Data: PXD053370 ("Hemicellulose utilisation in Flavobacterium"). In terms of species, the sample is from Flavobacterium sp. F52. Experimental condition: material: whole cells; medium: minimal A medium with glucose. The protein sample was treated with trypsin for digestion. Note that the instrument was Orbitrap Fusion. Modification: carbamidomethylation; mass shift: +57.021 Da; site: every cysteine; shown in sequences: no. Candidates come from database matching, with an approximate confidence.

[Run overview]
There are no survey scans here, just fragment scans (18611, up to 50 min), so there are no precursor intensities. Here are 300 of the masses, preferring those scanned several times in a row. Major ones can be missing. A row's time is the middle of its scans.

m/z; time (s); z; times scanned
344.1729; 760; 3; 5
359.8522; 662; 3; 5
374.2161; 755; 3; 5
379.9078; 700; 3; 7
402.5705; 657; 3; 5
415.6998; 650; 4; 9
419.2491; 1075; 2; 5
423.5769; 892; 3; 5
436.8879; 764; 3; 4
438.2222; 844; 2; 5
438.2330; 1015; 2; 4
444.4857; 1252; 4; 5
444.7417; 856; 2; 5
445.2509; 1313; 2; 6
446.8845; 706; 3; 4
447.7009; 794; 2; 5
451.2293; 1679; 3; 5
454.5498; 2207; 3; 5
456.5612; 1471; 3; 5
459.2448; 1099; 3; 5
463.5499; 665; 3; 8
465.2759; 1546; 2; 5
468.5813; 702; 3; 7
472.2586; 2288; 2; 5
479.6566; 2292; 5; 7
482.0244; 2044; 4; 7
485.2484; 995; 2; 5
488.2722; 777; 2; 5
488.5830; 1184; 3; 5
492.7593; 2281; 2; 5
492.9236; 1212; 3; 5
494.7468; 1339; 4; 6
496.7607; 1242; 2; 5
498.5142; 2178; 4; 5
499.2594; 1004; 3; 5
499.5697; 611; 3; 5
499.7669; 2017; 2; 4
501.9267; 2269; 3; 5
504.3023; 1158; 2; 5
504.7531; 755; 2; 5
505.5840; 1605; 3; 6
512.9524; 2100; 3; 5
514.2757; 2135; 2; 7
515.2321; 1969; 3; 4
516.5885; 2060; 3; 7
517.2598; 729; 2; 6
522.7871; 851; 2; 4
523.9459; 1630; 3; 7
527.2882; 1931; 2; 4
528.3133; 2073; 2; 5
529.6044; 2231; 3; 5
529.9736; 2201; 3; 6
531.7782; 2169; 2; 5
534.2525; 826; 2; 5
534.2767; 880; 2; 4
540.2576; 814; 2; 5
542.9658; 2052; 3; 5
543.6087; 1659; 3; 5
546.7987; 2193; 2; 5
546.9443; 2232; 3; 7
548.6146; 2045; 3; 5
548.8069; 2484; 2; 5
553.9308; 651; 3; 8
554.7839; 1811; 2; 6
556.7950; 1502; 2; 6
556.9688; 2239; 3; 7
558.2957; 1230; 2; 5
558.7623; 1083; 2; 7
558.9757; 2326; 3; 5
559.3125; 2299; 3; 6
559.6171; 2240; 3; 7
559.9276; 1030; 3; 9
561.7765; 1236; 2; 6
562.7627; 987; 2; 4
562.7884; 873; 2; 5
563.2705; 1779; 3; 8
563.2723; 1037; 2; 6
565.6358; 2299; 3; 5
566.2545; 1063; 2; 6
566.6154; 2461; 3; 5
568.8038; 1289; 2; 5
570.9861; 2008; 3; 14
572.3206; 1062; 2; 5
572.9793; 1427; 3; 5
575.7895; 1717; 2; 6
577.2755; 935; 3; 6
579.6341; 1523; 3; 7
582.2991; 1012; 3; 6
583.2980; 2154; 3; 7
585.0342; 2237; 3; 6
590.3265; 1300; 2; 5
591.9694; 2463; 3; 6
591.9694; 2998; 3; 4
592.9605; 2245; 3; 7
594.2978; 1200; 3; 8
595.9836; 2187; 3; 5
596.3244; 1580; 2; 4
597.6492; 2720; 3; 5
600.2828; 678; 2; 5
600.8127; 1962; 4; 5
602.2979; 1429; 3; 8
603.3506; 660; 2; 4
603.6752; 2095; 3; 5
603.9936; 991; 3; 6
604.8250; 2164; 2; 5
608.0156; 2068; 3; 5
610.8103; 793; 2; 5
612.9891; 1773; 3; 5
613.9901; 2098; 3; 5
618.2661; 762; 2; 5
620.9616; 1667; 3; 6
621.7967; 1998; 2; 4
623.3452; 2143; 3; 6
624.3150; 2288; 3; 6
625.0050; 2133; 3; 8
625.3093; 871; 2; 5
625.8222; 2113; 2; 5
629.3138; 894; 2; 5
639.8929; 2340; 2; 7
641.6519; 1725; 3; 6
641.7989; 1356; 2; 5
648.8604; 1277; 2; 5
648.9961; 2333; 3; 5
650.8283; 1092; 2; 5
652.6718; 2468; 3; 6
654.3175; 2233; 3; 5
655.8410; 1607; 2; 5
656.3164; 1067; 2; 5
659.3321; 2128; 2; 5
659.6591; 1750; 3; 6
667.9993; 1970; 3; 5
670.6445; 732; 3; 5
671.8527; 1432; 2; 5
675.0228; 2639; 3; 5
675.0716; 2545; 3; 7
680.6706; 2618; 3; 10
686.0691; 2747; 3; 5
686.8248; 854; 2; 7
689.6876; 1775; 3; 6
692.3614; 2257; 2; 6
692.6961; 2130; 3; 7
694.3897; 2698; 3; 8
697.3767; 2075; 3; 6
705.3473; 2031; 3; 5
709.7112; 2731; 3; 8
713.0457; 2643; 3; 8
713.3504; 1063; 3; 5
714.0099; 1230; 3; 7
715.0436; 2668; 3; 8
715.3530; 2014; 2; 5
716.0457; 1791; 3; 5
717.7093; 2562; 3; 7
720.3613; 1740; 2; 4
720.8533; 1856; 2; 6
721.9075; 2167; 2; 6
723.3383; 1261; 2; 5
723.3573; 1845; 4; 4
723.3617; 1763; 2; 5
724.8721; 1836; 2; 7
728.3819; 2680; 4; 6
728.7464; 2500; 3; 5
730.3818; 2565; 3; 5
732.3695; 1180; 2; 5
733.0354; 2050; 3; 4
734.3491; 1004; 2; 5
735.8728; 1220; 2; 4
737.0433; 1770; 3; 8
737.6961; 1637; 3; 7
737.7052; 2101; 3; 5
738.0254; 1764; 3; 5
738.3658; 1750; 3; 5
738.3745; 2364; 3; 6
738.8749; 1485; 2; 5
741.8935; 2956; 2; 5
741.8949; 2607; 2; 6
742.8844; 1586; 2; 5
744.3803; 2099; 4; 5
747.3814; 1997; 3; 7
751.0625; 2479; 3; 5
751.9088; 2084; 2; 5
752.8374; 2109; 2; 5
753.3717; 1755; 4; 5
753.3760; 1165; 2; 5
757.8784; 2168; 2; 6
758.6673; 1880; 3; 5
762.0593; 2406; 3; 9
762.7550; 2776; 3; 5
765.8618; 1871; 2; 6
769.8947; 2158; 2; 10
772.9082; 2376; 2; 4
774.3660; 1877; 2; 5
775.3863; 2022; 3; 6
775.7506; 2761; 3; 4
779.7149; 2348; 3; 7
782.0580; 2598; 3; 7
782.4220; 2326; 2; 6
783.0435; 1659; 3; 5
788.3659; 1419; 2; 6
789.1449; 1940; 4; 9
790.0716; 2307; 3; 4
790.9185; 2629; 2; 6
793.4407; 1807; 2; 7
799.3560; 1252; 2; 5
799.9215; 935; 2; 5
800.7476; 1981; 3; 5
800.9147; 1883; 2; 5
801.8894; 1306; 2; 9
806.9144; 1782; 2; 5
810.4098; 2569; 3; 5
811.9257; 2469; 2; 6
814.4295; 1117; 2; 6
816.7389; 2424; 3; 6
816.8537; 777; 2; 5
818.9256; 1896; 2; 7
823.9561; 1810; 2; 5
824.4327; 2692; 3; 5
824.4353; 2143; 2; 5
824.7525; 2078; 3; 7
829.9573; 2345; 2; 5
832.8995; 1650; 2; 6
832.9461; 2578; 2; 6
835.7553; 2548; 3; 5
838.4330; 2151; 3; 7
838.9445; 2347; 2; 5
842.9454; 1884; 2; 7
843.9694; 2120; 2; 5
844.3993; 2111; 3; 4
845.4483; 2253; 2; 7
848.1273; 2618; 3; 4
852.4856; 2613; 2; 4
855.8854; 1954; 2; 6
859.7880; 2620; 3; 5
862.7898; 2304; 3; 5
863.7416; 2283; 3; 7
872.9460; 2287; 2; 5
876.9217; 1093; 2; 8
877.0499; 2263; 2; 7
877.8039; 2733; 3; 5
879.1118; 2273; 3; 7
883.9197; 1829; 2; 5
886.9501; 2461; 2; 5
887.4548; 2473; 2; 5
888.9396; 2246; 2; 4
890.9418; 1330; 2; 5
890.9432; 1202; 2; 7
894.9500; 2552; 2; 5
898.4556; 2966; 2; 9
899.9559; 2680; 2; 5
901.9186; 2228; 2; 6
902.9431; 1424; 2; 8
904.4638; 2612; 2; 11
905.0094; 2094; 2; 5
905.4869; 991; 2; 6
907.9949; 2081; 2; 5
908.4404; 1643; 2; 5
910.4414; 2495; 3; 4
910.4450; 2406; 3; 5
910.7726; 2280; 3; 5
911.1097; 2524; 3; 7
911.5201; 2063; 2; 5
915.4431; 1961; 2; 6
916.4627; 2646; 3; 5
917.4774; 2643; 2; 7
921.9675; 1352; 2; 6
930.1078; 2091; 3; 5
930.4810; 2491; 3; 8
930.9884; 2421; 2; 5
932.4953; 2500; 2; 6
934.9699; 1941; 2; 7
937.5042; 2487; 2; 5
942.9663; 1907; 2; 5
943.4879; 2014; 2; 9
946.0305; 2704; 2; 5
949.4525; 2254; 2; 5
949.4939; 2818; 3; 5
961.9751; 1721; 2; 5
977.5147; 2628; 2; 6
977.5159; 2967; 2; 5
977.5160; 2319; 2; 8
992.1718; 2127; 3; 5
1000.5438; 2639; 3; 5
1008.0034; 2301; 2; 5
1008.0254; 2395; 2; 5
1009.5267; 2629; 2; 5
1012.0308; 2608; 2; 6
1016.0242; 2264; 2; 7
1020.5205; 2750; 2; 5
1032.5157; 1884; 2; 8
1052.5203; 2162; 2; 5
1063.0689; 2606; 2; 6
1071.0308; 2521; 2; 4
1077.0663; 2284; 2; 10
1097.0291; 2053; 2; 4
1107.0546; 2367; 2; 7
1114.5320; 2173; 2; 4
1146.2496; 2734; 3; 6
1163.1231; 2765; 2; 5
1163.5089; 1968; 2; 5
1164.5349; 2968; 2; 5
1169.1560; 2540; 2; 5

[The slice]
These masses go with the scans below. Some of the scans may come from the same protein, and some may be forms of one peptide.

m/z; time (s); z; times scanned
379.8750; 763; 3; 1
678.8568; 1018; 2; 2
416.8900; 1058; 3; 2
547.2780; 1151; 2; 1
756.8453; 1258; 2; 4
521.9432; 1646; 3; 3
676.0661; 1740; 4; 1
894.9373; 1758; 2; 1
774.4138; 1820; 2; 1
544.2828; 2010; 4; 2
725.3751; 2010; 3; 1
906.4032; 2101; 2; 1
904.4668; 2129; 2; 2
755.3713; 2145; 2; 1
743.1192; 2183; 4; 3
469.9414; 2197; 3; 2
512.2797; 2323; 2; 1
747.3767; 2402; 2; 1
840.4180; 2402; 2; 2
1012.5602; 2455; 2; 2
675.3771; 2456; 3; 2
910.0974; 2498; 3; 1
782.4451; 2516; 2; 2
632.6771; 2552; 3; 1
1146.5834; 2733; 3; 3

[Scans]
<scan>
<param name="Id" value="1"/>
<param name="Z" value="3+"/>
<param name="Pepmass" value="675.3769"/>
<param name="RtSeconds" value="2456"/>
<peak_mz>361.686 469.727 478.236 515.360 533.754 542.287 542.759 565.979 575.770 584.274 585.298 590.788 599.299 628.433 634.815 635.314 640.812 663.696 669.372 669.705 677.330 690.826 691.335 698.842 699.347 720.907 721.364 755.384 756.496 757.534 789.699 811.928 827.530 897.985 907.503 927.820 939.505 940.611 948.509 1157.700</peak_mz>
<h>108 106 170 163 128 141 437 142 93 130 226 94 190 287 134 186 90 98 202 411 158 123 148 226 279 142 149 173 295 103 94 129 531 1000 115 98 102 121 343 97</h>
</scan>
Identified fragments: y16^2 = 897.985; y8 = 827.530; b9^2 = 542.759; precursor-NH3^3 = 669.705; y17^2 = 948.509; y7 = 756.496; y6 = 628.433; b12^2 isotope = 699.347; b12^2 = 698.842; precursor-H2O^3 = 669.372; b10^2 = 599.299; b11^2 isotope = 635.314; b13^2 = 755.384; b8^2 = 478.236; y5 = 515.360; b6 = 721.364; y13^2 = 720.907; b11^2 = 634.815; b14^2 = 811.928; b9-H2O^2 = 533.754; y9 = 940.611; b8-NH3^2 = 469.727; b17^2 = 939.505; b10-NH3^2 = 590.788
Proposed peptides:
1) KTPEQHFSEIAQIIALAK | confident
From: a variant or close relative of (R)-citramalate synthase (NU08_0889, A0A444W2W8, Flavobacterium anhuiense)

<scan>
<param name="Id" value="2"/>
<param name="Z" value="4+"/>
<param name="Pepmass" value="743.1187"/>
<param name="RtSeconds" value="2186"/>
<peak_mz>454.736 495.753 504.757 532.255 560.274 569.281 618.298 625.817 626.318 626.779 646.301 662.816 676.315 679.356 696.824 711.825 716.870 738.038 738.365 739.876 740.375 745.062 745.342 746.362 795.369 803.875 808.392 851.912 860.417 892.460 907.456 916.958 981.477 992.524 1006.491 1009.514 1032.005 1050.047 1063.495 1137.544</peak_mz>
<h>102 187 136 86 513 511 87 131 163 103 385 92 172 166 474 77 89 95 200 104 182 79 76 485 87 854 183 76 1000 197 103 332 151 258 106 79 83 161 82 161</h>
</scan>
Identified fragments: no ion series assigned
Proposed peptides: no peptide assigned

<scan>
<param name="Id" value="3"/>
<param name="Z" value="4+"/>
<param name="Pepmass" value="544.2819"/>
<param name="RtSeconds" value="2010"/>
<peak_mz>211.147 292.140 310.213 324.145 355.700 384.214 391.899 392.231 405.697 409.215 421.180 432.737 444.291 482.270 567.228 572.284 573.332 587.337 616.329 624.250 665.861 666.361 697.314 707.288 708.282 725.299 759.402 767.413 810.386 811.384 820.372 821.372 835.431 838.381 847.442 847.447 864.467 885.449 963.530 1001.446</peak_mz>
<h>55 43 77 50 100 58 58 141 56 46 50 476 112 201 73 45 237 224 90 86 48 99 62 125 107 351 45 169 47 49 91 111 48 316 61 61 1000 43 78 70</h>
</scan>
Identified fragments: y8 = 864.467; y8^2 = 432.737; b6 = 725.299; b7 = 838.381; y5 = 573.332; y11^2 = 587.337; y9^2 = 482.270; y7 = 767.413; b6-H2O = 707.288; y4 = 444.291; y6^2 = 355.700; b7-H2O = 820.372; b5 = 624.250; y9 = 963.530; internal-PIV = 310.213; b4 = 567.228; b8 = 1001.446; y8-NH3 = 847.442; y7^2 = 384.214; y11^3 = 391.899; internal-WH = 324.145; internal-PGHE = 421.180; a7 isotope = 811.384; a7 = 810.386; internal-HGTI = 409.215; internal-PGH = 292.140
Proposed peptides:
1) NEWHGTIYPIVPGHEIVGR | confident
From: Aldehyde reductase YahK (yahK, A0AAC9GK95, Flavobacterium anhuiense)

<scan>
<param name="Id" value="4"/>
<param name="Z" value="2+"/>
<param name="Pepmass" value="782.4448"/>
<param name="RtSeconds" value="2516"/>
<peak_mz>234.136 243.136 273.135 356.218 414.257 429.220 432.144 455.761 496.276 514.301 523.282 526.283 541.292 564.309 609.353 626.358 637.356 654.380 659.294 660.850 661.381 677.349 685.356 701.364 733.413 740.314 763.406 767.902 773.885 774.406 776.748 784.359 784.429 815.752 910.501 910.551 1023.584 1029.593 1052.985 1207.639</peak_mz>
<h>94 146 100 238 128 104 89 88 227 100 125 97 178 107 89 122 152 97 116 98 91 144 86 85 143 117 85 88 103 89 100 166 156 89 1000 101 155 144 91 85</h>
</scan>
Identified fragments: y8 = 910.501; b3 = 356.218; b5 = 541.292; y9 = 1023.584; b6-NH3 = 637.356; b2 = 243.136; b7-H2O = 733.413; b5-H2O = 523.282; b6 = 654.380; y12^2 = 661.381; y8^2 = 455.761
Proposed peptides:
1) IEIANLPLYGYGIK | fairly confident
From: Hydrolase of the HAD superfamily (SAMN02927916_1025, A0ABY0LCF0, Flavobacterium anhuiense)

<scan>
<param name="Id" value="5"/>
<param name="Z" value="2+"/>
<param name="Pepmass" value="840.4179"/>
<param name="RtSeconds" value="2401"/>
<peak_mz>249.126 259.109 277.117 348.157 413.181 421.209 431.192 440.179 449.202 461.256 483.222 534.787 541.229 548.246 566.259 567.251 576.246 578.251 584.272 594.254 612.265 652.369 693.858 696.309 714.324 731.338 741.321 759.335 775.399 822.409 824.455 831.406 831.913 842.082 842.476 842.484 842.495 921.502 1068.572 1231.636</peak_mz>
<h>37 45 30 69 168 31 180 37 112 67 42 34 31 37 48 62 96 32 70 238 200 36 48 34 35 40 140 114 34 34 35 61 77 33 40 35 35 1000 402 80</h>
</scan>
Identified fragments: y8 = 921.502; y9 = 1068.572; b5-H2O = 594.254; b5 = 612.265; b4-H2O = 431.192; b6-H2O = 741.321; b6 = 759.335; b4 = 449.202; y10 = 1231.636; precursor-NH3^2 = 831.913; a5 = 584.272; b3 = 348.157; y8^2 = 461.256; precursor-H2O^2 = 831.406; y12-NH3^2 = 693.858; b2-H2O = 259.109; internal-FATY = 483.222; a6 = 731.338; a2 = 249.126; y5 = 652.369; y7 = 824.455; y9^2 = 534.787; y3-NH3 = 421.209; b2 = 277.117
Proposed peptides:
1) EFATYFPTATLQYK | confident
From: Small ribosomal subunit protein uS9 (rpsI, A0A444VUA6, Flavobacterium anhuiense)

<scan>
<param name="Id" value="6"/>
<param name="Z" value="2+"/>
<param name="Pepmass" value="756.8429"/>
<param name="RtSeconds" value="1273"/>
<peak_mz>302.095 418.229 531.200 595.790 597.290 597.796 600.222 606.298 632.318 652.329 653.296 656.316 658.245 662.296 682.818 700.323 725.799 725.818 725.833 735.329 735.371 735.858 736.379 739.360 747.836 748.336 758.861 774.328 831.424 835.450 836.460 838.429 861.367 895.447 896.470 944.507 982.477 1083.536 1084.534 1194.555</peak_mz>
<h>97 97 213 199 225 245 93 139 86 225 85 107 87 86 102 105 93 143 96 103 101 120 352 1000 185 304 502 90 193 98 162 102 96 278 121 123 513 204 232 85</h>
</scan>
Identified fragments: y7 = 739.360; y10 = 982.477; precursor-NH3^2 = 748.336; y9 = 895.447; y12-NH3^2 = 597.796; y11 isotope = 1084.534; y12-H2O^2 = 597.290; y6 = 652.329; b5 = 531.200; y11 = 1083.536; precursor-H2O^2 = 747.836; y12^2 = 606.298; y8 = 838.429; b3 = 302.095; y4 = 418.229; b9 = 861.367; b6-H2O = 600.222; b8 = 774.328; y13-NH3^2 = 662.296; y12-NH3 = 1194.555
Proposed peptides:
1) DGEQTSGVSFSAAEK | confident
From: (R)-citramalate synthase (NU08_0889, A0A444W2W8, Flavobacterium anhuiense)

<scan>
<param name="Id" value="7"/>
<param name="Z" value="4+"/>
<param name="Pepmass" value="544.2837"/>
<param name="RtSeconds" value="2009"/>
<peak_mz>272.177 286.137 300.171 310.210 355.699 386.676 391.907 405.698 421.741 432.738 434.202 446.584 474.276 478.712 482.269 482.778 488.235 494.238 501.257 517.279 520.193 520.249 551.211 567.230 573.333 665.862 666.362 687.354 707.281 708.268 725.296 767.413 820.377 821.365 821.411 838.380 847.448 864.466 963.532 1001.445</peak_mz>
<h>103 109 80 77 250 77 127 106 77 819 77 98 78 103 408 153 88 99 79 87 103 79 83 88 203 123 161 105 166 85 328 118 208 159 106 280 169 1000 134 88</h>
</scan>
The same precursor as scan 3 and at about the same time. Shared peaks include that scan's b8, y5, y6^2, y7, y8, y8^2, y9 and y9^2.
Identified fragments: y8 = 864.466; y8^2 = 432.738; y9^2 = 482.269; b6 = 725.296; b7 = 838.380; y6^2 = 355.699; b7-H2O = 820.377; y5 = 573.333; y8-NH3 = 847.448; b6-H2O = 707.281; y9 = 963.532; y7 = 767.413; y18^3 = 687.354; b4 = 567.230; b8 = 1001.445; b6-NH3 = 708.268; internal-PIV = 310.210
Proposed peptides:
1) NEWHGTIYPIVPGHEIVGR | confident
From: Aldehyde reductase YahK (yahK, A0AAC9GK95, Flavobacterium anhuiense)

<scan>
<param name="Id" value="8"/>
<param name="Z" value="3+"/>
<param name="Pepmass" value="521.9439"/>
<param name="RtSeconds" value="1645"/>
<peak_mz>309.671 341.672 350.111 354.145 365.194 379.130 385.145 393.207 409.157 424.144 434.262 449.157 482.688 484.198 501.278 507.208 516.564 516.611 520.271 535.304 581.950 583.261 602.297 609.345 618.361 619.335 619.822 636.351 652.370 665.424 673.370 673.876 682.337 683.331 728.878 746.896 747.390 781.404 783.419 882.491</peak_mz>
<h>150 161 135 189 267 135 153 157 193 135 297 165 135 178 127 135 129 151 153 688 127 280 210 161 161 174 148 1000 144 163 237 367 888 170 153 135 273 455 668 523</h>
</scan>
Identified fragments: y6 = 636.351; b7 = 682.337; y5 = 535.304; y7 = 783.419; y8 = 882.491; b8 = 781.404; y13^2 isotope = 673.876; y4 = 434.262; b6 = 583.261; internal-GAHV = 365.194; y13^2 = 673.370; b5 = 484.198; y6-NH3 = 619.335; b7^2 = 341.672; y11^2 = 609.345; y6-H2O^2 = 309.671; y14^2 = 746.896
Proposed peptides:
1) AM[Oxidation]GAHVVVFTTSLSK | confident
From: Aldehyde reductase YahK (yahK, A0AAC9GK95, Flavobacterium anhuiense)

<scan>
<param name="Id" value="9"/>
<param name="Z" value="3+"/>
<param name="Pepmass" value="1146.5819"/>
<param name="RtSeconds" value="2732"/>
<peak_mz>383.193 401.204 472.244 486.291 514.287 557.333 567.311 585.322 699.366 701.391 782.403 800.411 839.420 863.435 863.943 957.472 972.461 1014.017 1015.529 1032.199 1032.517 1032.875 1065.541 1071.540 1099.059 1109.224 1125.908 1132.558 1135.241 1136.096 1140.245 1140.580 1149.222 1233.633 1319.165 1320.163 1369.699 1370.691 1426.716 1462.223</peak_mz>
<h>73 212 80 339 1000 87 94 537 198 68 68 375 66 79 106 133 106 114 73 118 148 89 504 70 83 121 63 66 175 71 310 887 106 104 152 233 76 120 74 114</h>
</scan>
Identified fragments: no ion series assigned
Proposed peptides: no confident match

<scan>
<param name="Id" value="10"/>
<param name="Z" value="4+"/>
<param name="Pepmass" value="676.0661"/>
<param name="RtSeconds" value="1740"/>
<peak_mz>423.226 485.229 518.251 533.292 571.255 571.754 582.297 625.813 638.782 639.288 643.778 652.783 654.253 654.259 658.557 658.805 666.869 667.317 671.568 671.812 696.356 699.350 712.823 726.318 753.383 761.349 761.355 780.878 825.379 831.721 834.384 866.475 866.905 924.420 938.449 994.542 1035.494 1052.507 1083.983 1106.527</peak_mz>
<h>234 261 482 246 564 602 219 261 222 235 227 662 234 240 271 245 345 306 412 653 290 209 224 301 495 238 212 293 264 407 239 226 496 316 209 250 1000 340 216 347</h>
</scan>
Identified fragments: y9 = 1035.494; b12^2 = 652.783; precursor-NH3^4 = 671.812; b11^2 isotope = 571.754; b11^2 = 571.255; y15^2 = 866.905; b7 = 753.383; y9^2 = 518.251; precursor-H2O^4 = 671.568; y22^3 = 831.721; y16^2 = 924.420; b13^2 = 726.318; y13^2 = 780.878; b6 = 696.356; b15-NH3^2 = 825.379; b9^2 = 485.229; y11^2 = 625.813; b5 = 533.292; y7-NH3 = 834.384; y3 = 423.226; b12-H2O^2 = 643.778; y10^2 = 582.297; y12^2 = 699.350; y8 = 938.449
Proposed peptides:
1) AHRPAYGTDGDYFSKPSAEDIFEK | confident

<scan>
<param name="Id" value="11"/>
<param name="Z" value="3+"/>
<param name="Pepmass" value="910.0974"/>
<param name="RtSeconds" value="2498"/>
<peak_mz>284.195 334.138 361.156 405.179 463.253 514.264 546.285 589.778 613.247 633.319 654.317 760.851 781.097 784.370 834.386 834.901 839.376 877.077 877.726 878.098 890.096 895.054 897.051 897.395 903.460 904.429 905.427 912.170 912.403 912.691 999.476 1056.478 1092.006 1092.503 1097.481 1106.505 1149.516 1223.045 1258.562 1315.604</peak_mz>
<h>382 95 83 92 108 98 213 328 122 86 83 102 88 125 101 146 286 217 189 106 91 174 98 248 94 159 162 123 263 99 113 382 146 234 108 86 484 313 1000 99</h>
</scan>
Identified fragments: y21^2 = 1258.562; y19^2 = 1149.516; b3 = 284.195; y17^2 = 1056.478; y9^2 = 589.778; y20^2 = 1223.045; y21^3 = 839.376; y18^2 isotope = 1092.503; y22^3 = 877.077; b5 = 546.285; precursor-NH3^3 = 904.429; y18^2 = 1092.006; y12^2 = 760.851; y13^2 = 834.386; y4 = 514.264; internal-AFD = 334.138; internal-FQE = 405.179
Proposed peptides:
1) VIAFDADDTLFVNEPYFQETEHK | fairly confident
From: Hydrolase of the HAD superfamily (SAMN02927916_1025, A0ABY0LCF0, Flavobacterium anhuiense)

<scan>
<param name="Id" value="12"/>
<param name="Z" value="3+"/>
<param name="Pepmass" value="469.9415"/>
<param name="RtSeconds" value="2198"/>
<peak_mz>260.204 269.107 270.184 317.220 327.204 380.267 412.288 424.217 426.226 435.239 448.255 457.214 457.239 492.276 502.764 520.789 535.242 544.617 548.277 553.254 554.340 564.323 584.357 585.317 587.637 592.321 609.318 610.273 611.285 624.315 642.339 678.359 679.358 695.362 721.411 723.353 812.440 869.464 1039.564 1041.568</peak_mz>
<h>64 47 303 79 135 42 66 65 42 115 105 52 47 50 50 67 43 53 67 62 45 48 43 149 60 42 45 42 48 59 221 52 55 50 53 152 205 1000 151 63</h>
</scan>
Identified fragments: y9 = 869.464; b3 = 270.184; y6 = 642.339; y8 = 812.440; y11 = 1039.564; y5 = 585.317; internal-GIVG = 327.204; y9^2 = 435.239; y4 = 448.255; y3 = 317.220; internal-HM = 269.107
Proposed peptides:
1) VGIVGIGGLGHMGIK | confident
From: Aldehyde reductase YahK (yahK, A0AAC9GK95, Flavobacterium anhuiense)

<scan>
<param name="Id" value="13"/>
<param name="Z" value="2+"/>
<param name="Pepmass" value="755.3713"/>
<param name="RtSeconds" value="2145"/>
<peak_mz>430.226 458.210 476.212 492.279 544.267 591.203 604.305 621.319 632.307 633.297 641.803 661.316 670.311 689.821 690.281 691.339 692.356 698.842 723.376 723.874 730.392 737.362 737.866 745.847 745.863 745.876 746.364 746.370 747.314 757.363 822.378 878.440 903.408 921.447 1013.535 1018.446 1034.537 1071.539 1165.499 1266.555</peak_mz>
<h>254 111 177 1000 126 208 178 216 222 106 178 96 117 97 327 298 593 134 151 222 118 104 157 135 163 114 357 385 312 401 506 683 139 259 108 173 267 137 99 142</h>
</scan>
Identified fragments: y4 = 492.279; y7 = 878.440; y6 = 692.356; precursor-H2O^2 = 746.370; y9 = 1034.537; b7 = 632.307; y5 = 621.319; y5-NH3 = 604.305; y11^2 = 641.803; b5 = 476.212; b10 = 1018.446; y13^2 = 698.842; y12^2 = 670.311; b5-H2O = 458.210; y11-NH3^2 = 633.297; y13-H2O^2 = 689.821; y12-H2O^2 = 661.316
Proposed peptides:
1) LGGTM[Oxidation]GVWAEPFTK | confident

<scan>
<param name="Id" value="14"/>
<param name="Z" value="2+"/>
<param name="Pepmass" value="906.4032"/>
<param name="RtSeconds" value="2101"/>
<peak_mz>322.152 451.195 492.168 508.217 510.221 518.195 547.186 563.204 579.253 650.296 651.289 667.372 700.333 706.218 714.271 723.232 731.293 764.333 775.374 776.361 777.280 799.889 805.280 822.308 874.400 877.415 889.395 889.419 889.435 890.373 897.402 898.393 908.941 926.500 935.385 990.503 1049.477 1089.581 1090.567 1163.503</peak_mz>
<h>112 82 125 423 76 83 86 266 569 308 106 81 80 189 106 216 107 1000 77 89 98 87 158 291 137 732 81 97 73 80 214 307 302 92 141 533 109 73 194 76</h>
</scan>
Identified fragments: y7 = 764.333; y8 = 877.415; y5 = 579.253; y9 = 990.503; y4 = 508.217; y6 = 650.296; b7 = 822.308; b5 = 563.204; b6 = 723.232; precursor-H2O^2 = 897.402; b6-NH3 = 706.218; b7-NH3 = 805.280; b8 = 935.385; precursor-CH4SO^2 = 874.400; b4 = 492.168; y2 = 322.152; y9-CH4SO = 926.500; y3 = 451.195; y7-CH4SO = 700.333; y10 = 1089.581
Proposed peptides:
1) FDDNACVLLNAAGEM[Oxidation]R | confident
From: Large ribosomal subunit protein uL14 (rplN, A0A1G5J7D3, Flavobacterium anhuiense)

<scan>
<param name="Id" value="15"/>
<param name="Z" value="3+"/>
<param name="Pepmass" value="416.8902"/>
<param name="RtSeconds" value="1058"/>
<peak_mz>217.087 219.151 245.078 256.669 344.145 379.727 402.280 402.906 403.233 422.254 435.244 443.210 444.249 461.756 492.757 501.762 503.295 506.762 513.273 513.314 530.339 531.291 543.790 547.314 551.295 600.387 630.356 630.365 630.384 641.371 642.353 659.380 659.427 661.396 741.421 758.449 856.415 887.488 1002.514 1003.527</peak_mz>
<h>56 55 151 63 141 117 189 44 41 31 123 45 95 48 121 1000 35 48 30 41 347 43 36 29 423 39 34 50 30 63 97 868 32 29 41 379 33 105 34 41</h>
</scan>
Identified fragments: y8^2 = 501.762; y5 = 659.380; y9^2 = 551.295; y6 = 758.449; y4 = 530.339; y3 = 402.280; internal-DE = 245.078; internal-VDE = 344.145; y7-H2O^2 = 435.244; y8-H2O^2 = 492.757; y6^2 = 379.727; y7 = 887.488; y5-NH3 = 642.353; y7^2 = 444.249; y5-H2O = 641.371; internal-VDEV = 443.210; y4-NH3 = 513.314; y6-NH3 = 741.421; y8 = 1002.514; internal-EQVR = 513.273
Proposed peptides:
1) FVDEVEQVRK | confident
From: Proline iminopeptidase (fpaP, A0AAC9GGZ0, Flavobacterium anhuiense)

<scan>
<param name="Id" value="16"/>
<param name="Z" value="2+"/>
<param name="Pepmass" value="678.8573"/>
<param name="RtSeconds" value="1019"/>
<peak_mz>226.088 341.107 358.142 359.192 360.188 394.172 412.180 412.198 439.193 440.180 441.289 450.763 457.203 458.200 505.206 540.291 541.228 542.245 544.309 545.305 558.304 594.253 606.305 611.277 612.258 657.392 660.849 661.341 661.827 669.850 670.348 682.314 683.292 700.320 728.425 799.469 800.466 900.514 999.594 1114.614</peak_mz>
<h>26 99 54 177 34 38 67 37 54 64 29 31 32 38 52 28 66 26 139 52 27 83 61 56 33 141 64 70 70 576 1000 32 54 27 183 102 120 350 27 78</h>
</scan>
Identified fragments: precursor-NH3^2 = 670.348; precursor-H2O^2 = 669.850; y9 = 900.514; y7 = 728.425; y3 = 359.192; y6 = 657.392; y5 = 544.309; y8 = 799.469; b3-NH3 = 341.107; y11 = 1114.614; b5-NH3 = 541.228; b4-NH3 = 440.180; y12-NH3^2 = 606.305; b6-H2O = 611.277; b3 = 358.142; b4-H2O = 439.193; b7-NH3 = 683.292; b6-NH3 = 612.258; b7-H2O = 682.314; b4 = 457.203; y9^2 = 450.763; b7 = 700.320; y10 = 999.594
Proposed peptides:
1) QNDVTAALGKPDK | confident
From: Uncharacterized protein (BB050_00291, A0AAC9CZ73, Flavobacterium anhuiense)

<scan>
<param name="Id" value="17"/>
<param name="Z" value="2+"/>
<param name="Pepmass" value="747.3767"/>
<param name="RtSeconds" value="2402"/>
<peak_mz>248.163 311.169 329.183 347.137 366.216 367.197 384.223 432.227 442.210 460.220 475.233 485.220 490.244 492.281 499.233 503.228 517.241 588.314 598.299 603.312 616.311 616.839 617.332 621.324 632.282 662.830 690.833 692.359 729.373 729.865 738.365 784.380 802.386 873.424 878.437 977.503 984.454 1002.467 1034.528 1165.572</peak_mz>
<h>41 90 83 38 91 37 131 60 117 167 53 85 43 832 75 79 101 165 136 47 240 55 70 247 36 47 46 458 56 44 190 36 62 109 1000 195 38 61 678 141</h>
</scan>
Compared with scan 13, the neutral mass is about 15.99 Da lighter. The peaks in common include that scan's y4, y5, y6, y7 and y9. Moved by the same mass, divided by the ion's charge: scan 13's b5 to 460.220, b7 to 616.311, b10 to 1002.467, y13^2 to 690.833.
Identified fragments: y7 = 878.437; y4 = 492.281; y9 = 1034.528; y6 = 692.359; y5 = 621.324; b7 = 616.311; y8 = 977.503; precursor-H2O^2 = 738.365; b5 = 460.220; a7 = 588.314; y10 = 1165.572; b7-H2O = 598.299; b5-H2O = 442.210; b9 = 873.424; b6 = 517.241; b4-H2O = 311.169; b4 = 329.183; b6-H2O = 499.233; b8 = 802.386; b10 = 1002.467; a5 = 432.227; y5-H2O = 603.312; y13^2 = 690.833; y2 = 248.163; b10-H2O = 984.454; internal-GGTM = 347.137; b8-H2O = 784.380
Proposed peptides:
1) LGGTMGVWAEPFTK | confident

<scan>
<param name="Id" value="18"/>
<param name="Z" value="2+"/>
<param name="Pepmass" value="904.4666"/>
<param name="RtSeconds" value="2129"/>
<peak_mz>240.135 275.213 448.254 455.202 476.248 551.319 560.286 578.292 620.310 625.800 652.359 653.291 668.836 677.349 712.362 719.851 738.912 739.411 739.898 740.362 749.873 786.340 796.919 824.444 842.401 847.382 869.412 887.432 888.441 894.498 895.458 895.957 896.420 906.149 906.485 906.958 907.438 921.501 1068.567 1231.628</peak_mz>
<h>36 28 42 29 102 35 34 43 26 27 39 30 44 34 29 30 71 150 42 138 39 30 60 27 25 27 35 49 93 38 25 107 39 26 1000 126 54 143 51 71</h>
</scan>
Compared with scan 5, the neutral mass is about 128.10 Da heavier. Recurring here: scan 5's y5, y7, y8, y9 and y10. Moved by the same mass: scan 5's b3 to 476.248 (b4 here), b5 to 740.362 (b6 here), b6 to 887.432 (b7 here).
Identified fragments: y8 = 921.501; b6 = 740.362; precursor-NH3^2 = 895.957; b4 = 476.248; y10 = 1231.628; y9 = 1068.567; b7 = 887.432; a4 = 448.254; b13^2 = 749.873; y5 = 652.359; b2-H2O = 240.135; y4 = 551.319; b7-H2O = 869.412; b12-NH3^2 = 677.349; a6 = 712.362; y7 = 824.444; b11-H2O^2 = 620.310; precursor-H2O^2 = 895.458
Proposed peptides:
1) KEFATYFPTATLQYK | fairly confident
2) KAFETYFPTATLQYK | doubtful
From: Small ribosomal subunit protein uS9 (rpsI, A0A444VUA6, Flavobacterium anhuiense)

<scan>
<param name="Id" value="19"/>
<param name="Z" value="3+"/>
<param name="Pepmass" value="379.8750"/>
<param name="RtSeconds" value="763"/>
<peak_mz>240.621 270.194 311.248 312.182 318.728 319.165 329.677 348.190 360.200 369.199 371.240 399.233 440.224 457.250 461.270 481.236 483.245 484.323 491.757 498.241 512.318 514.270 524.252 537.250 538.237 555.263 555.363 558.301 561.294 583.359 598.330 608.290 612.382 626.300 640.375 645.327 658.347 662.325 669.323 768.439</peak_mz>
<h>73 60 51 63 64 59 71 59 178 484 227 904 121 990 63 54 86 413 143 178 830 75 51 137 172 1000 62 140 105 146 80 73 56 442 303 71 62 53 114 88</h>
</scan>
Identified fragments: y5 = 555.263; b3 = 399.233; b4 = 512.318; y3 = 369.199; y6 = 626.300; a4 = 484.323; b6 = 640.375; a3 = 371.240; y4 = 498.241; y5-NH3 = 538.237; b5 = 583.359; y5-H2O = 537.250; y4-H2O^2 = 240.621; y6-H2O = 608.290; y2 = 312.182; a5 = 555.363; b2 = 270.194; a6 = 612.382
Proposed peptides:
1) RLELAGEGHR | confident
From: Putative SusD/RagB family lipoprotein (NU08_3726, A0A444VUK6, Flavobacterium anhuiense)
Apparently also in the isolation window: KLKPITPGQR (3+, m/z 379.91): y3 = 360.200; y4 = 457.250; y5 = 558.301; y7 = 768.439

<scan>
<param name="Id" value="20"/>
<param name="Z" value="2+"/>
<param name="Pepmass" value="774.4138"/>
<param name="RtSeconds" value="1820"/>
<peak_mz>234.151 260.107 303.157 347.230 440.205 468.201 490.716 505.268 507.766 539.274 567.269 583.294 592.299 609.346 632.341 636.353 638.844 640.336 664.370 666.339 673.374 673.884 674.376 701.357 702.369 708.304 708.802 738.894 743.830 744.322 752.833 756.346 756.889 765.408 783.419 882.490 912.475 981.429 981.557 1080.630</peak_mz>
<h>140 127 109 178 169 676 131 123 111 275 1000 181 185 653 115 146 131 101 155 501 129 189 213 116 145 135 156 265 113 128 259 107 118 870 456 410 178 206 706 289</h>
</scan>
Against scan 8, this peptide measures about 16.00 Da lighter. Recurring here: that scan's y6, y7, y8, y11^2 and y13^2. Shifted by that mass, divided by the ion's charge: that scan's b5 to 468.201, b6 to 567.269, b7 to 666.339, b8 to 765.408, y14^2 to 738.894.
Identified fragments: b6 = 567.269; b8 = 765.408; y9 = 981.557; b5 = 468.201; y11^2 = 609.346; b7 = 666.339; y7 = 783.419; y8 = 882.490; y10 = 1080.630; a6 = 539.274; y14^2 = 738.894; b12-H2O^2 = 592.299; y3 = 347.230; b9 = 912.475; a5 = 440.205; y13-H2O^2 = 664.370; y6 = 636.353; y13^2 = 673.374; b3 = 260.107; b14^2 = 701.357
Proposed peptides:
1) AMGAHVVVFTTSLSK | confident
From: Aldehyde reductase YahK (yahK, A0AAC9GK95, Flavobacterium anhuiense)

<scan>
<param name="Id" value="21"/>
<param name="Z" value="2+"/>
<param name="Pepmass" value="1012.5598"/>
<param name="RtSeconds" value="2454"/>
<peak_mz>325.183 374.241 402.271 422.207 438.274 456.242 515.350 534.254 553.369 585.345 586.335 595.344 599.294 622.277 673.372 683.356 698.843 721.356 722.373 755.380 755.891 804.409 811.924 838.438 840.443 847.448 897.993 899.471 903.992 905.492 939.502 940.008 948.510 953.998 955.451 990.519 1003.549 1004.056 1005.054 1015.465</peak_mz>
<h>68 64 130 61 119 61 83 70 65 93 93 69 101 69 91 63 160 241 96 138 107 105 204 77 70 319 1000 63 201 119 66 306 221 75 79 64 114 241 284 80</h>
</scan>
Same neutral mass as scan 1, in a different charge state and at about the same time. Shared peaks include scan 1's b10^2, b12^2, b13^2, b14^2, b17^2, y5, y16^2 and y17^2.
Identified fragments: y16^2 = 897.993; b15^2 = 847.448; y17-NH3^2 = 940.008; b6 = 721.356; precursor-NH3^2 = 1004.056; y17^2 = 948.510; b14^2 = 811.924; b16^2 = 903.992; b12^2 = 698.843; b13^2 = 755.380; y4 = 402.271; precursor-H2O^2 = 1003.549; b10^2 = 599.294; y5 = 515.350; b8 = 955.451; b15-H2O^2 = 838.438; y15-H2O^2 = 840.443; b17^2 = 939.502; b4 = 456.242
Proposed peptides:
1) KTPEQHFSEIAQIIALAK | confident
From: a variant or close relative of (R)-citramalate synthase (NU08_0889, A0A444W2W8, Flavobacterium anhuiense)

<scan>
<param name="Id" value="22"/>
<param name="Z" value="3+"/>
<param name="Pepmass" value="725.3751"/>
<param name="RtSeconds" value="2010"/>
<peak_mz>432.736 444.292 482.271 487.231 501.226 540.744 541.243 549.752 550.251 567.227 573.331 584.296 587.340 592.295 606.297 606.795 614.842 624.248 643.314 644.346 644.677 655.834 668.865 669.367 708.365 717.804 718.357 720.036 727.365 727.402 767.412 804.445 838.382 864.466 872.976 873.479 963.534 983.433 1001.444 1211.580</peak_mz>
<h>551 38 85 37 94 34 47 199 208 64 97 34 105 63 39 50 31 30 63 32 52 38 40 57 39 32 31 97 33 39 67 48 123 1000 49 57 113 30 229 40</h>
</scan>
Same neutral mass as scan 7, in a different charge state and at about the same time. The peaks in common include that scan's b7, b8, y5, y7, y8, y8^2, y9 and y9^2.
Identified fragments: y8 = 864.466; y8^2 = 432.736; b8 = 1001.444; b9^2 isotope = 550.251; b9^2 = 549.752; b7 = 838.382; y9 = 963.534; y11^2 = 587.340; y5 = 573.331; b8^2 = 501.226; y9^2 = 482.271; y7 = 767.412; b4 = 567.227; y12^2 isotope = 669.367; y16^2 isotope = 873.479; y17^3 isotope = 644.677; b10^2 isotope = 606.795; y16^2 = 872.976; y15^2 = 804.445; b9-NH3^2 = 541.243; b10 = 1211.580; y12^2 = 668.865; b10^2 = 606.297; b11^2 = 655.834; y4 = 444.292; b9-H2O^2 = 540.744; y17^3 = 644.346; b5 = 624.248; b8-H2O = 983.433
Proposed peptides:
1) NEWHGTIYPIVPGHEIVGR | confident
From: Aldehyde reductase YahK (yahK, A0AAC9GK95, Flavobacterium anhuiense)

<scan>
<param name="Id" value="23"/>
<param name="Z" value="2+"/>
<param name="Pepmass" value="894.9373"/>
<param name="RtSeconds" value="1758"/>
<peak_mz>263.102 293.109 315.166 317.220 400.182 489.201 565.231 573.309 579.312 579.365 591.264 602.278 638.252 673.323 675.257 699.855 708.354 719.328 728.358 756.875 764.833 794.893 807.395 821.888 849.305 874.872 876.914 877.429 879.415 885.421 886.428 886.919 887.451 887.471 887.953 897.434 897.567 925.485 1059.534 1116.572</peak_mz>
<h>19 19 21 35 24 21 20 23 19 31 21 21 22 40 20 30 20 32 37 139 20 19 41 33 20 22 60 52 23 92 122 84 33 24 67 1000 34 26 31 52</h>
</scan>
Identified fragments: no ion series assigned
Proposed peptides: unknown

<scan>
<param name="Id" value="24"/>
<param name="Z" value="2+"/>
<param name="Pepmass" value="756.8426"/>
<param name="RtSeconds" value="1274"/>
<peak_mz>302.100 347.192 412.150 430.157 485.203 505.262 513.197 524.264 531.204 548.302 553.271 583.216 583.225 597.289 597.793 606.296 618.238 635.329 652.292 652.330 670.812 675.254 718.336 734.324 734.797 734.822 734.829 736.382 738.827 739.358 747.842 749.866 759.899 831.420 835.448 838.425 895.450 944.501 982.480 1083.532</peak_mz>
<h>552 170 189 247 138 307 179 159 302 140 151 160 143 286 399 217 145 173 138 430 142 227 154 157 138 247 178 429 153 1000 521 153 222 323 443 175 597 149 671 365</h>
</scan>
Same precursor as scan 6 and at about the same time. Recurring here: that scan's b5, y6, y7, y8, y9, y10, y11 and y12^2.
Identified fragments: y7 = 739.358; y10 = 982.480; y9 = 895.450; b3 = 302.100; precursor-H2O^2 = 747.842; y6 = 652.330; y12-NH3^2 = 597.793; y11 = 1083.532; y5 = 505.262; b5 = 531.204; y12-H2O^2 = 597.289; b4 = 430.157; b7 = 675.254; y12^2 = 606.296; b4-H2O = 412.150; b5-H2O = 513.197; y8 = 838.425; y3 = 347.192; b6 = 618.238; y13^2 = 670.812
Proposed peptides:
1) DGEQTSGVSFSAAEK | confident
From: (R)-citramalate synthase (NU08_0889, A0A444W2W8, Flavobacterium anhuiense)

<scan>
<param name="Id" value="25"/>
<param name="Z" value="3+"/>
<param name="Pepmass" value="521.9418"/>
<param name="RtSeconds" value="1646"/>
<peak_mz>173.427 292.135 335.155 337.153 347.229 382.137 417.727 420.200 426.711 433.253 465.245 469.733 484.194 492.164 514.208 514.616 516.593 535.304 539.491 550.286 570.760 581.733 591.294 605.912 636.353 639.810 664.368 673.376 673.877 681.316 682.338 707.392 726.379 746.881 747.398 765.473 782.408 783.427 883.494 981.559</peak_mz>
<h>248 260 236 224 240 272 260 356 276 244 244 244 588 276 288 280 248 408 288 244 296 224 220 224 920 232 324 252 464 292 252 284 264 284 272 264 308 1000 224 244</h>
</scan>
The same precursor as scan 8 and at about the same time. Recurring here: scan 8's b5, b7, y5, y6, y7, y13^2 and y14^2.
Identified fragments: y7 = 783.427; y6 = 636.353; b5 = 484.194; y5 = 535.304; b5-CH4SO = 420.200; y13-H2O^2 = 664.368; precursor^2 = 782.408; y14^2 = 746.881; b6^2 = 292.135; y13^2 = 673.376; b7 = 682.338; y9 = 981.559; y3 = 347.229
Proposed peptides:
1) AM[Oxidation]GAHVVVFTTSLSK | confident
From: Aldehyde reductase YahK (yahK, A0AAC9GK95, Flavobacterium anhuiense)

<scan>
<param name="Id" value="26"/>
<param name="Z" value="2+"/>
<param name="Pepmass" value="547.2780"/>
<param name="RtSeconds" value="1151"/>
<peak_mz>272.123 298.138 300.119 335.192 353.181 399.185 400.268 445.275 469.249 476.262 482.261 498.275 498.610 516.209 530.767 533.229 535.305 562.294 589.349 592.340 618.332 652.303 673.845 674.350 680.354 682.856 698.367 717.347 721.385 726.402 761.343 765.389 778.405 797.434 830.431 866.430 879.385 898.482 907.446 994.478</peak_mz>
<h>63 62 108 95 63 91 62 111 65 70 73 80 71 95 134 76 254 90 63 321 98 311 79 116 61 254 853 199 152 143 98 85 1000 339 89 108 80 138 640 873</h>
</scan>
Identified fragments: y7 = 778.405; y9 = 994.478; y8 = 907.446; y5 = 592.340; y6 = 721.385; y4 = 445.275; b3-H2O = 298.138
Proposed peptides:
1) VSEGEFQAVK | confident
From: (R)-citramalate synthase (NU08_0889, A0A444W2W8, Flavobacterium anhuiense)

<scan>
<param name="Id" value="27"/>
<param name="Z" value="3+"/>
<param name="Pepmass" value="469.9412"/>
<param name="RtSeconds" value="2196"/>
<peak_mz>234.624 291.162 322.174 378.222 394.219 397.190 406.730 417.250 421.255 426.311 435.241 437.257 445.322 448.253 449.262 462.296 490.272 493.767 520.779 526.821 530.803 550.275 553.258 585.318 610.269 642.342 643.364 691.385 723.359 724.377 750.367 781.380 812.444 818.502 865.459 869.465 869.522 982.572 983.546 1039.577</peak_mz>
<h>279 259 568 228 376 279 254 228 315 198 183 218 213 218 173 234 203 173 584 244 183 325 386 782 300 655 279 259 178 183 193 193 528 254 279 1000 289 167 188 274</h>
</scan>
Same precursor as scan 12 and at about the same time. Recurring here: that scan's y4, y5, y6, y8, y9, y9^2 and y11.
Identified fragments: y9 = 869.465; y5 = 585.318; y6 = 642.342; y8 = 812.444; y11 = 1039.577; y8^2 = 406.730; y7^2 = 378.222; y4 = 448.253; y9^2 = 435.241
Proposed peptides:
1) VGIVGIGGLGHMGIK | confident
From: Aldehyde reductase YahK (yahK, A0AAC9GK95, Flavobacterium anhuiense)

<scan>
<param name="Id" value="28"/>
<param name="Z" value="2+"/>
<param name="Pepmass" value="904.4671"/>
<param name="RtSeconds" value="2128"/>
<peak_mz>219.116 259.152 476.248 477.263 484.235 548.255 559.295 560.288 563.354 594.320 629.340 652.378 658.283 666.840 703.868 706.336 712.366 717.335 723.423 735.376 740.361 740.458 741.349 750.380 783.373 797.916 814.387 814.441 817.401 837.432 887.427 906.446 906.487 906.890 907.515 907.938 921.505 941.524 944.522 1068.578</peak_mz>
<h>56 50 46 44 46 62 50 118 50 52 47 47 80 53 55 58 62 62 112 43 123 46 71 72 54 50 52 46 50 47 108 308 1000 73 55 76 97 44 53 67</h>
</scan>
The same precursor as scan 18 and at about the same time. The peaks in common include that scan's b4, b6, b7, y8 and y9.
Identified fragments: b6 = 740.361; b7 = 887.427; y8 = 921.505; y9 = 1068.578; a6 = 712.366; y11^2 = 666.840; b5-H2O = 559.295; y5 = 652.378; b4 = 476.248; b8-NH3^2 = 484.235
Proposed peptides:
1) KEFATYFPTATLQYK | tentative
2) KAFETYFPTATLQYK | doubtful
From: Small ribosomal subunit protein uS9 (rpsI, A0A444VUA6, Flavobacterium anhuiense), if the peptide is right

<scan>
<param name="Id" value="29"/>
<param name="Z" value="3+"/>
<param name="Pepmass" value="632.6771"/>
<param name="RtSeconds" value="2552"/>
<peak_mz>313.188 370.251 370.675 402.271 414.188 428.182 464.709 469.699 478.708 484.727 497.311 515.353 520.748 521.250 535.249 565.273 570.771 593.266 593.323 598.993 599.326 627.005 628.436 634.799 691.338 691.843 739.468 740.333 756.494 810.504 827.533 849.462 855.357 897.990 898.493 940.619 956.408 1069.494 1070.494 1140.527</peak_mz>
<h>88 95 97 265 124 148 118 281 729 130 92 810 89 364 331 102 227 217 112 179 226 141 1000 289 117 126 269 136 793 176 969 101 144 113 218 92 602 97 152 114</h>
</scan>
Relative to scan 21, this peptide measures about 128.10 Da lighter. Recurring here: that scan's y4, y5 and y16^2. Moved by the same mass, divided by the ion's charge: scan 21's b6 to 593.266 (b5 here), b10^2 to 535.249 (b9^2 here), b12^2 to 634.799 (b11^2 here), b13^2 to 691.338 (b12^2 here).
Identified fragments: y6 = 628.436; y8 = 827.533; y5 = 515.353; y7 = 756.494; b8^2 = 478.708; b8 = 956.408; b9^2 = 535.249; b11^2 = 634.799; b8-H2O^2 = 469.699; y7-NH3 = 739.468; y4 = 402.271; b10^2 = 570.771; y16^3 isotope = 599.326; y16^2 isotope = 898.493; b5 = 593.266; y16^3 = 598.993; y8-NH3 = 810.504; precursor-NH3^3 = 627.005; b6 = 740.333; b12^2 isotope = 691.843; b7^2 = 414.188; b12^2 = 691.338; b10 = 1140.527; y16^2 = 897.990; a5 = 565.273; y15^2 = 849.462; b9 = 1069.494; b6^2 = 370.675; y9 = 940.619; internal-IAQ = 313.188
Proposed peptides:
1) TPEQHFSEIAQIIALAK | confident
From: a variant or close relative of (R)-citramalate synthase (NU08_0889, A0A444W2W8, Flavobacterium anhuiense)

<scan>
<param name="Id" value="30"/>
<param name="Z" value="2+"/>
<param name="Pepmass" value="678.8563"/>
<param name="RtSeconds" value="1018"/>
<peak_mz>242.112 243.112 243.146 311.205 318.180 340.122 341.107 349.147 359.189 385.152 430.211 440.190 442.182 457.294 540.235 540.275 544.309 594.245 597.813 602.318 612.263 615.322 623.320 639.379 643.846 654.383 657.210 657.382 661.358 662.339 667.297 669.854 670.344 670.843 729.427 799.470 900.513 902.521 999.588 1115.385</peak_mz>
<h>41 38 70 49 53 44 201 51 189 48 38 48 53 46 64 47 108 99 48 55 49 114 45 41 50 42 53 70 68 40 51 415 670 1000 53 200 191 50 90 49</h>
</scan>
The same precursor as scan 16 and at about the same time. The peaks in common include that scan's y3, y5, y6, y8, y9 and y10.
Identified fragments: precursor-NH3^2 isotope = 670.843; precursor-NH3^2 = 670.344; precursor-H2O^2 = 669.854; b3-NH3 = 341.107; y8 = 799.470; y9 = 900.513; y3 = 359.189; y5 = 544.309; y10 = 999.588; y6 = 657.382; b5-H2O = 540.235; b6-NH3 = 612.263; b3-H2O = 340.122; y6-H2O = 639.379; b2 = 243.112
Proposed peptides:
1) QNDVTAALGKPDK | confident
From: Uncharacterized protein (BB050_00291, A0AAC9CZ73, Flavobacterium anhuiense)

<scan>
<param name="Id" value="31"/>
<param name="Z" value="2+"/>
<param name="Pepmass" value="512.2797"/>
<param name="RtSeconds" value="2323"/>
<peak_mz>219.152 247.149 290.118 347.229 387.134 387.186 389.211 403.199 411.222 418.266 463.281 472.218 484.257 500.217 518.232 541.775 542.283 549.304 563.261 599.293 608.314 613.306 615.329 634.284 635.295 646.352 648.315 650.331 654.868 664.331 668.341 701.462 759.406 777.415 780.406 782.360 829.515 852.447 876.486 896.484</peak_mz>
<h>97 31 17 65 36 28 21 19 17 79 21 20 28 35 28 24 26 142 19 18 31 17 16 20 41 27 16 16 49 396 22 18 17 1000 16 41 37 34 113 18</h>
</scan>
Identified fragments: y7 = 777.415; y6 = 664.331; y5 = 549.304; y8 = 876.486; a2 = 219.152; y4 = 418.266; y3 = 347.229; y7^2 = 389.211; internal-MASL = 403.199; internal-MAS = 290.118; y7-H2O = 759.406
Proposed peptides:
1) FVIDMASLK | confident
From: Aldehyde reductase YahK (yahK, A0AAC9GK95, Flavobacterium anhuiense)

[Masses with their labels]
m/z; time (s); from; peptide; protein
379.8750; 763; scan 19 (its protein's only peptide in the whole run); RLELAGEGHR; Putative SusD/RagB family lipoprotein (A0A444VUK6) (rests on one peptide)
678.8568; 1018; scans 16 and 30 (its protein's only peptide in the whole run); QNDVTAALGKPDK; Uncharacterized protein (A0AAC9CZ73) (rests on one peptide)
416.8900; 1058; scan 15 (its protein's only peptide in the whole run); FVDEVEQVRK; fpaP (rests on one peptide)
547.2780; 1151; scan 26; VSEGEFQAVK; (R)-citramalate synthase (A0A444W2W8)
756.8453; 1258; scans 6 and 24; DGEQTSGVSFSAAEK; (R)-citramalate synthase (A0A444W2W8)
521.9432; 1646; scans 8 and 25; AM[Oxidation]GAHVVVFTTSLSK; yahK
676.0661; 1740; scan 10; AHRPAYGTDGDYFSKPSAEDIFEK; -
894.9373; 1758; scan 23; no label; -
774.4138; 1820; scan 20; AMGAHVVVFTTSLSK; yahK
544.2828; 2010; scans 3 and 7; NEWHGTIYPIVPGHEIVGR; yahK
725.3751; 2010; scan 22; NEWHGTIYPIVPGHEIVGR; yahK
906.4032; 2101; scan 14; FDDNACVLLNAAGEM[Oxidation]R; rplN
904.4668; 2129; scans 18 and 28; KEFATYFPTATLQYK; rpsI
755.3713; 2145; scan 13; LGGTM[Oxidation]GVWAEPFTK; -
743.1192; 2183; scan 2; no label; -
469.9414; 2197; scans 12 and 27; VGIVGIGGLGHMGIK; yahK
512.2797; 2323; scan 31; FVIDMASLK; yahK
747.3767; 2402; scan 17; LGGTMGVWAEPFTK; -
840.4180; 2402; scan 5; EFATYFPTATLQYK; rpsI
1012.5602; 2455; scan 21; KTPEQHFSEIAQIIALAK; a variant or close relative of (R)-citramalate synthase (A0A444W2W8)
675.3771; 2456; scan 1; KTPEQHFSEIAQIIALAK; a variant or close relative of (R)-citramalate synthase (A0A444W2W8)
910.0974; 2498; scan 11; VIAFDADDTLFVNEPYFQETEHK; Hydrolase of the HAD superfamily (A0ABY0LCF0)
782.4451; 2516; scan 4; IEIANLPLYGYGIK; Hydrolase of the HAD superfamily (A0ABY0LCF0)
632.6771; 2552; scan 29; TPEQHFSEIAQIIALAK; a variant or close relative of (R)-citramalate synthase (A0A444W2W8)
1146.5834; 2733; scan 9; no label; -

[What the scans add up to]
- Scans 1, 6, 21, 24, 26 and 29: 4 peptides of (R)-citramalate synthase (NU08_0889, A0A444W2W8, Flavobacterium anhuiense) or of its close relatives.
- Scans 3, 7, 8, 12, 20, 22, 25, 27 and 31: 4 peptides of Aldehyde reductase YahK (yahK, A0AAC9GK95, Flavobacterium anhuiense). These scans cover residues 52-70, 181-195, 199-213 and 342-350 of its 350 residues.
- Scans 4 and 11: 2 peptides of Hydrolase of the HAD superfamily (SAMN02927916_1025, A0ABY0LCF0, Flavobacterium anhuiense). These scans cover residues 12-34 and 55-68 of its 235 residues.
- Scans 5 and 18: 2 peptides of Small ribosomal subunit protein uS9 (rpsI, A0A444VUA6, Flavobacterium anhuiense). These scans cover residues 31-45 of its 128 residues. Scan 28 may belong here too.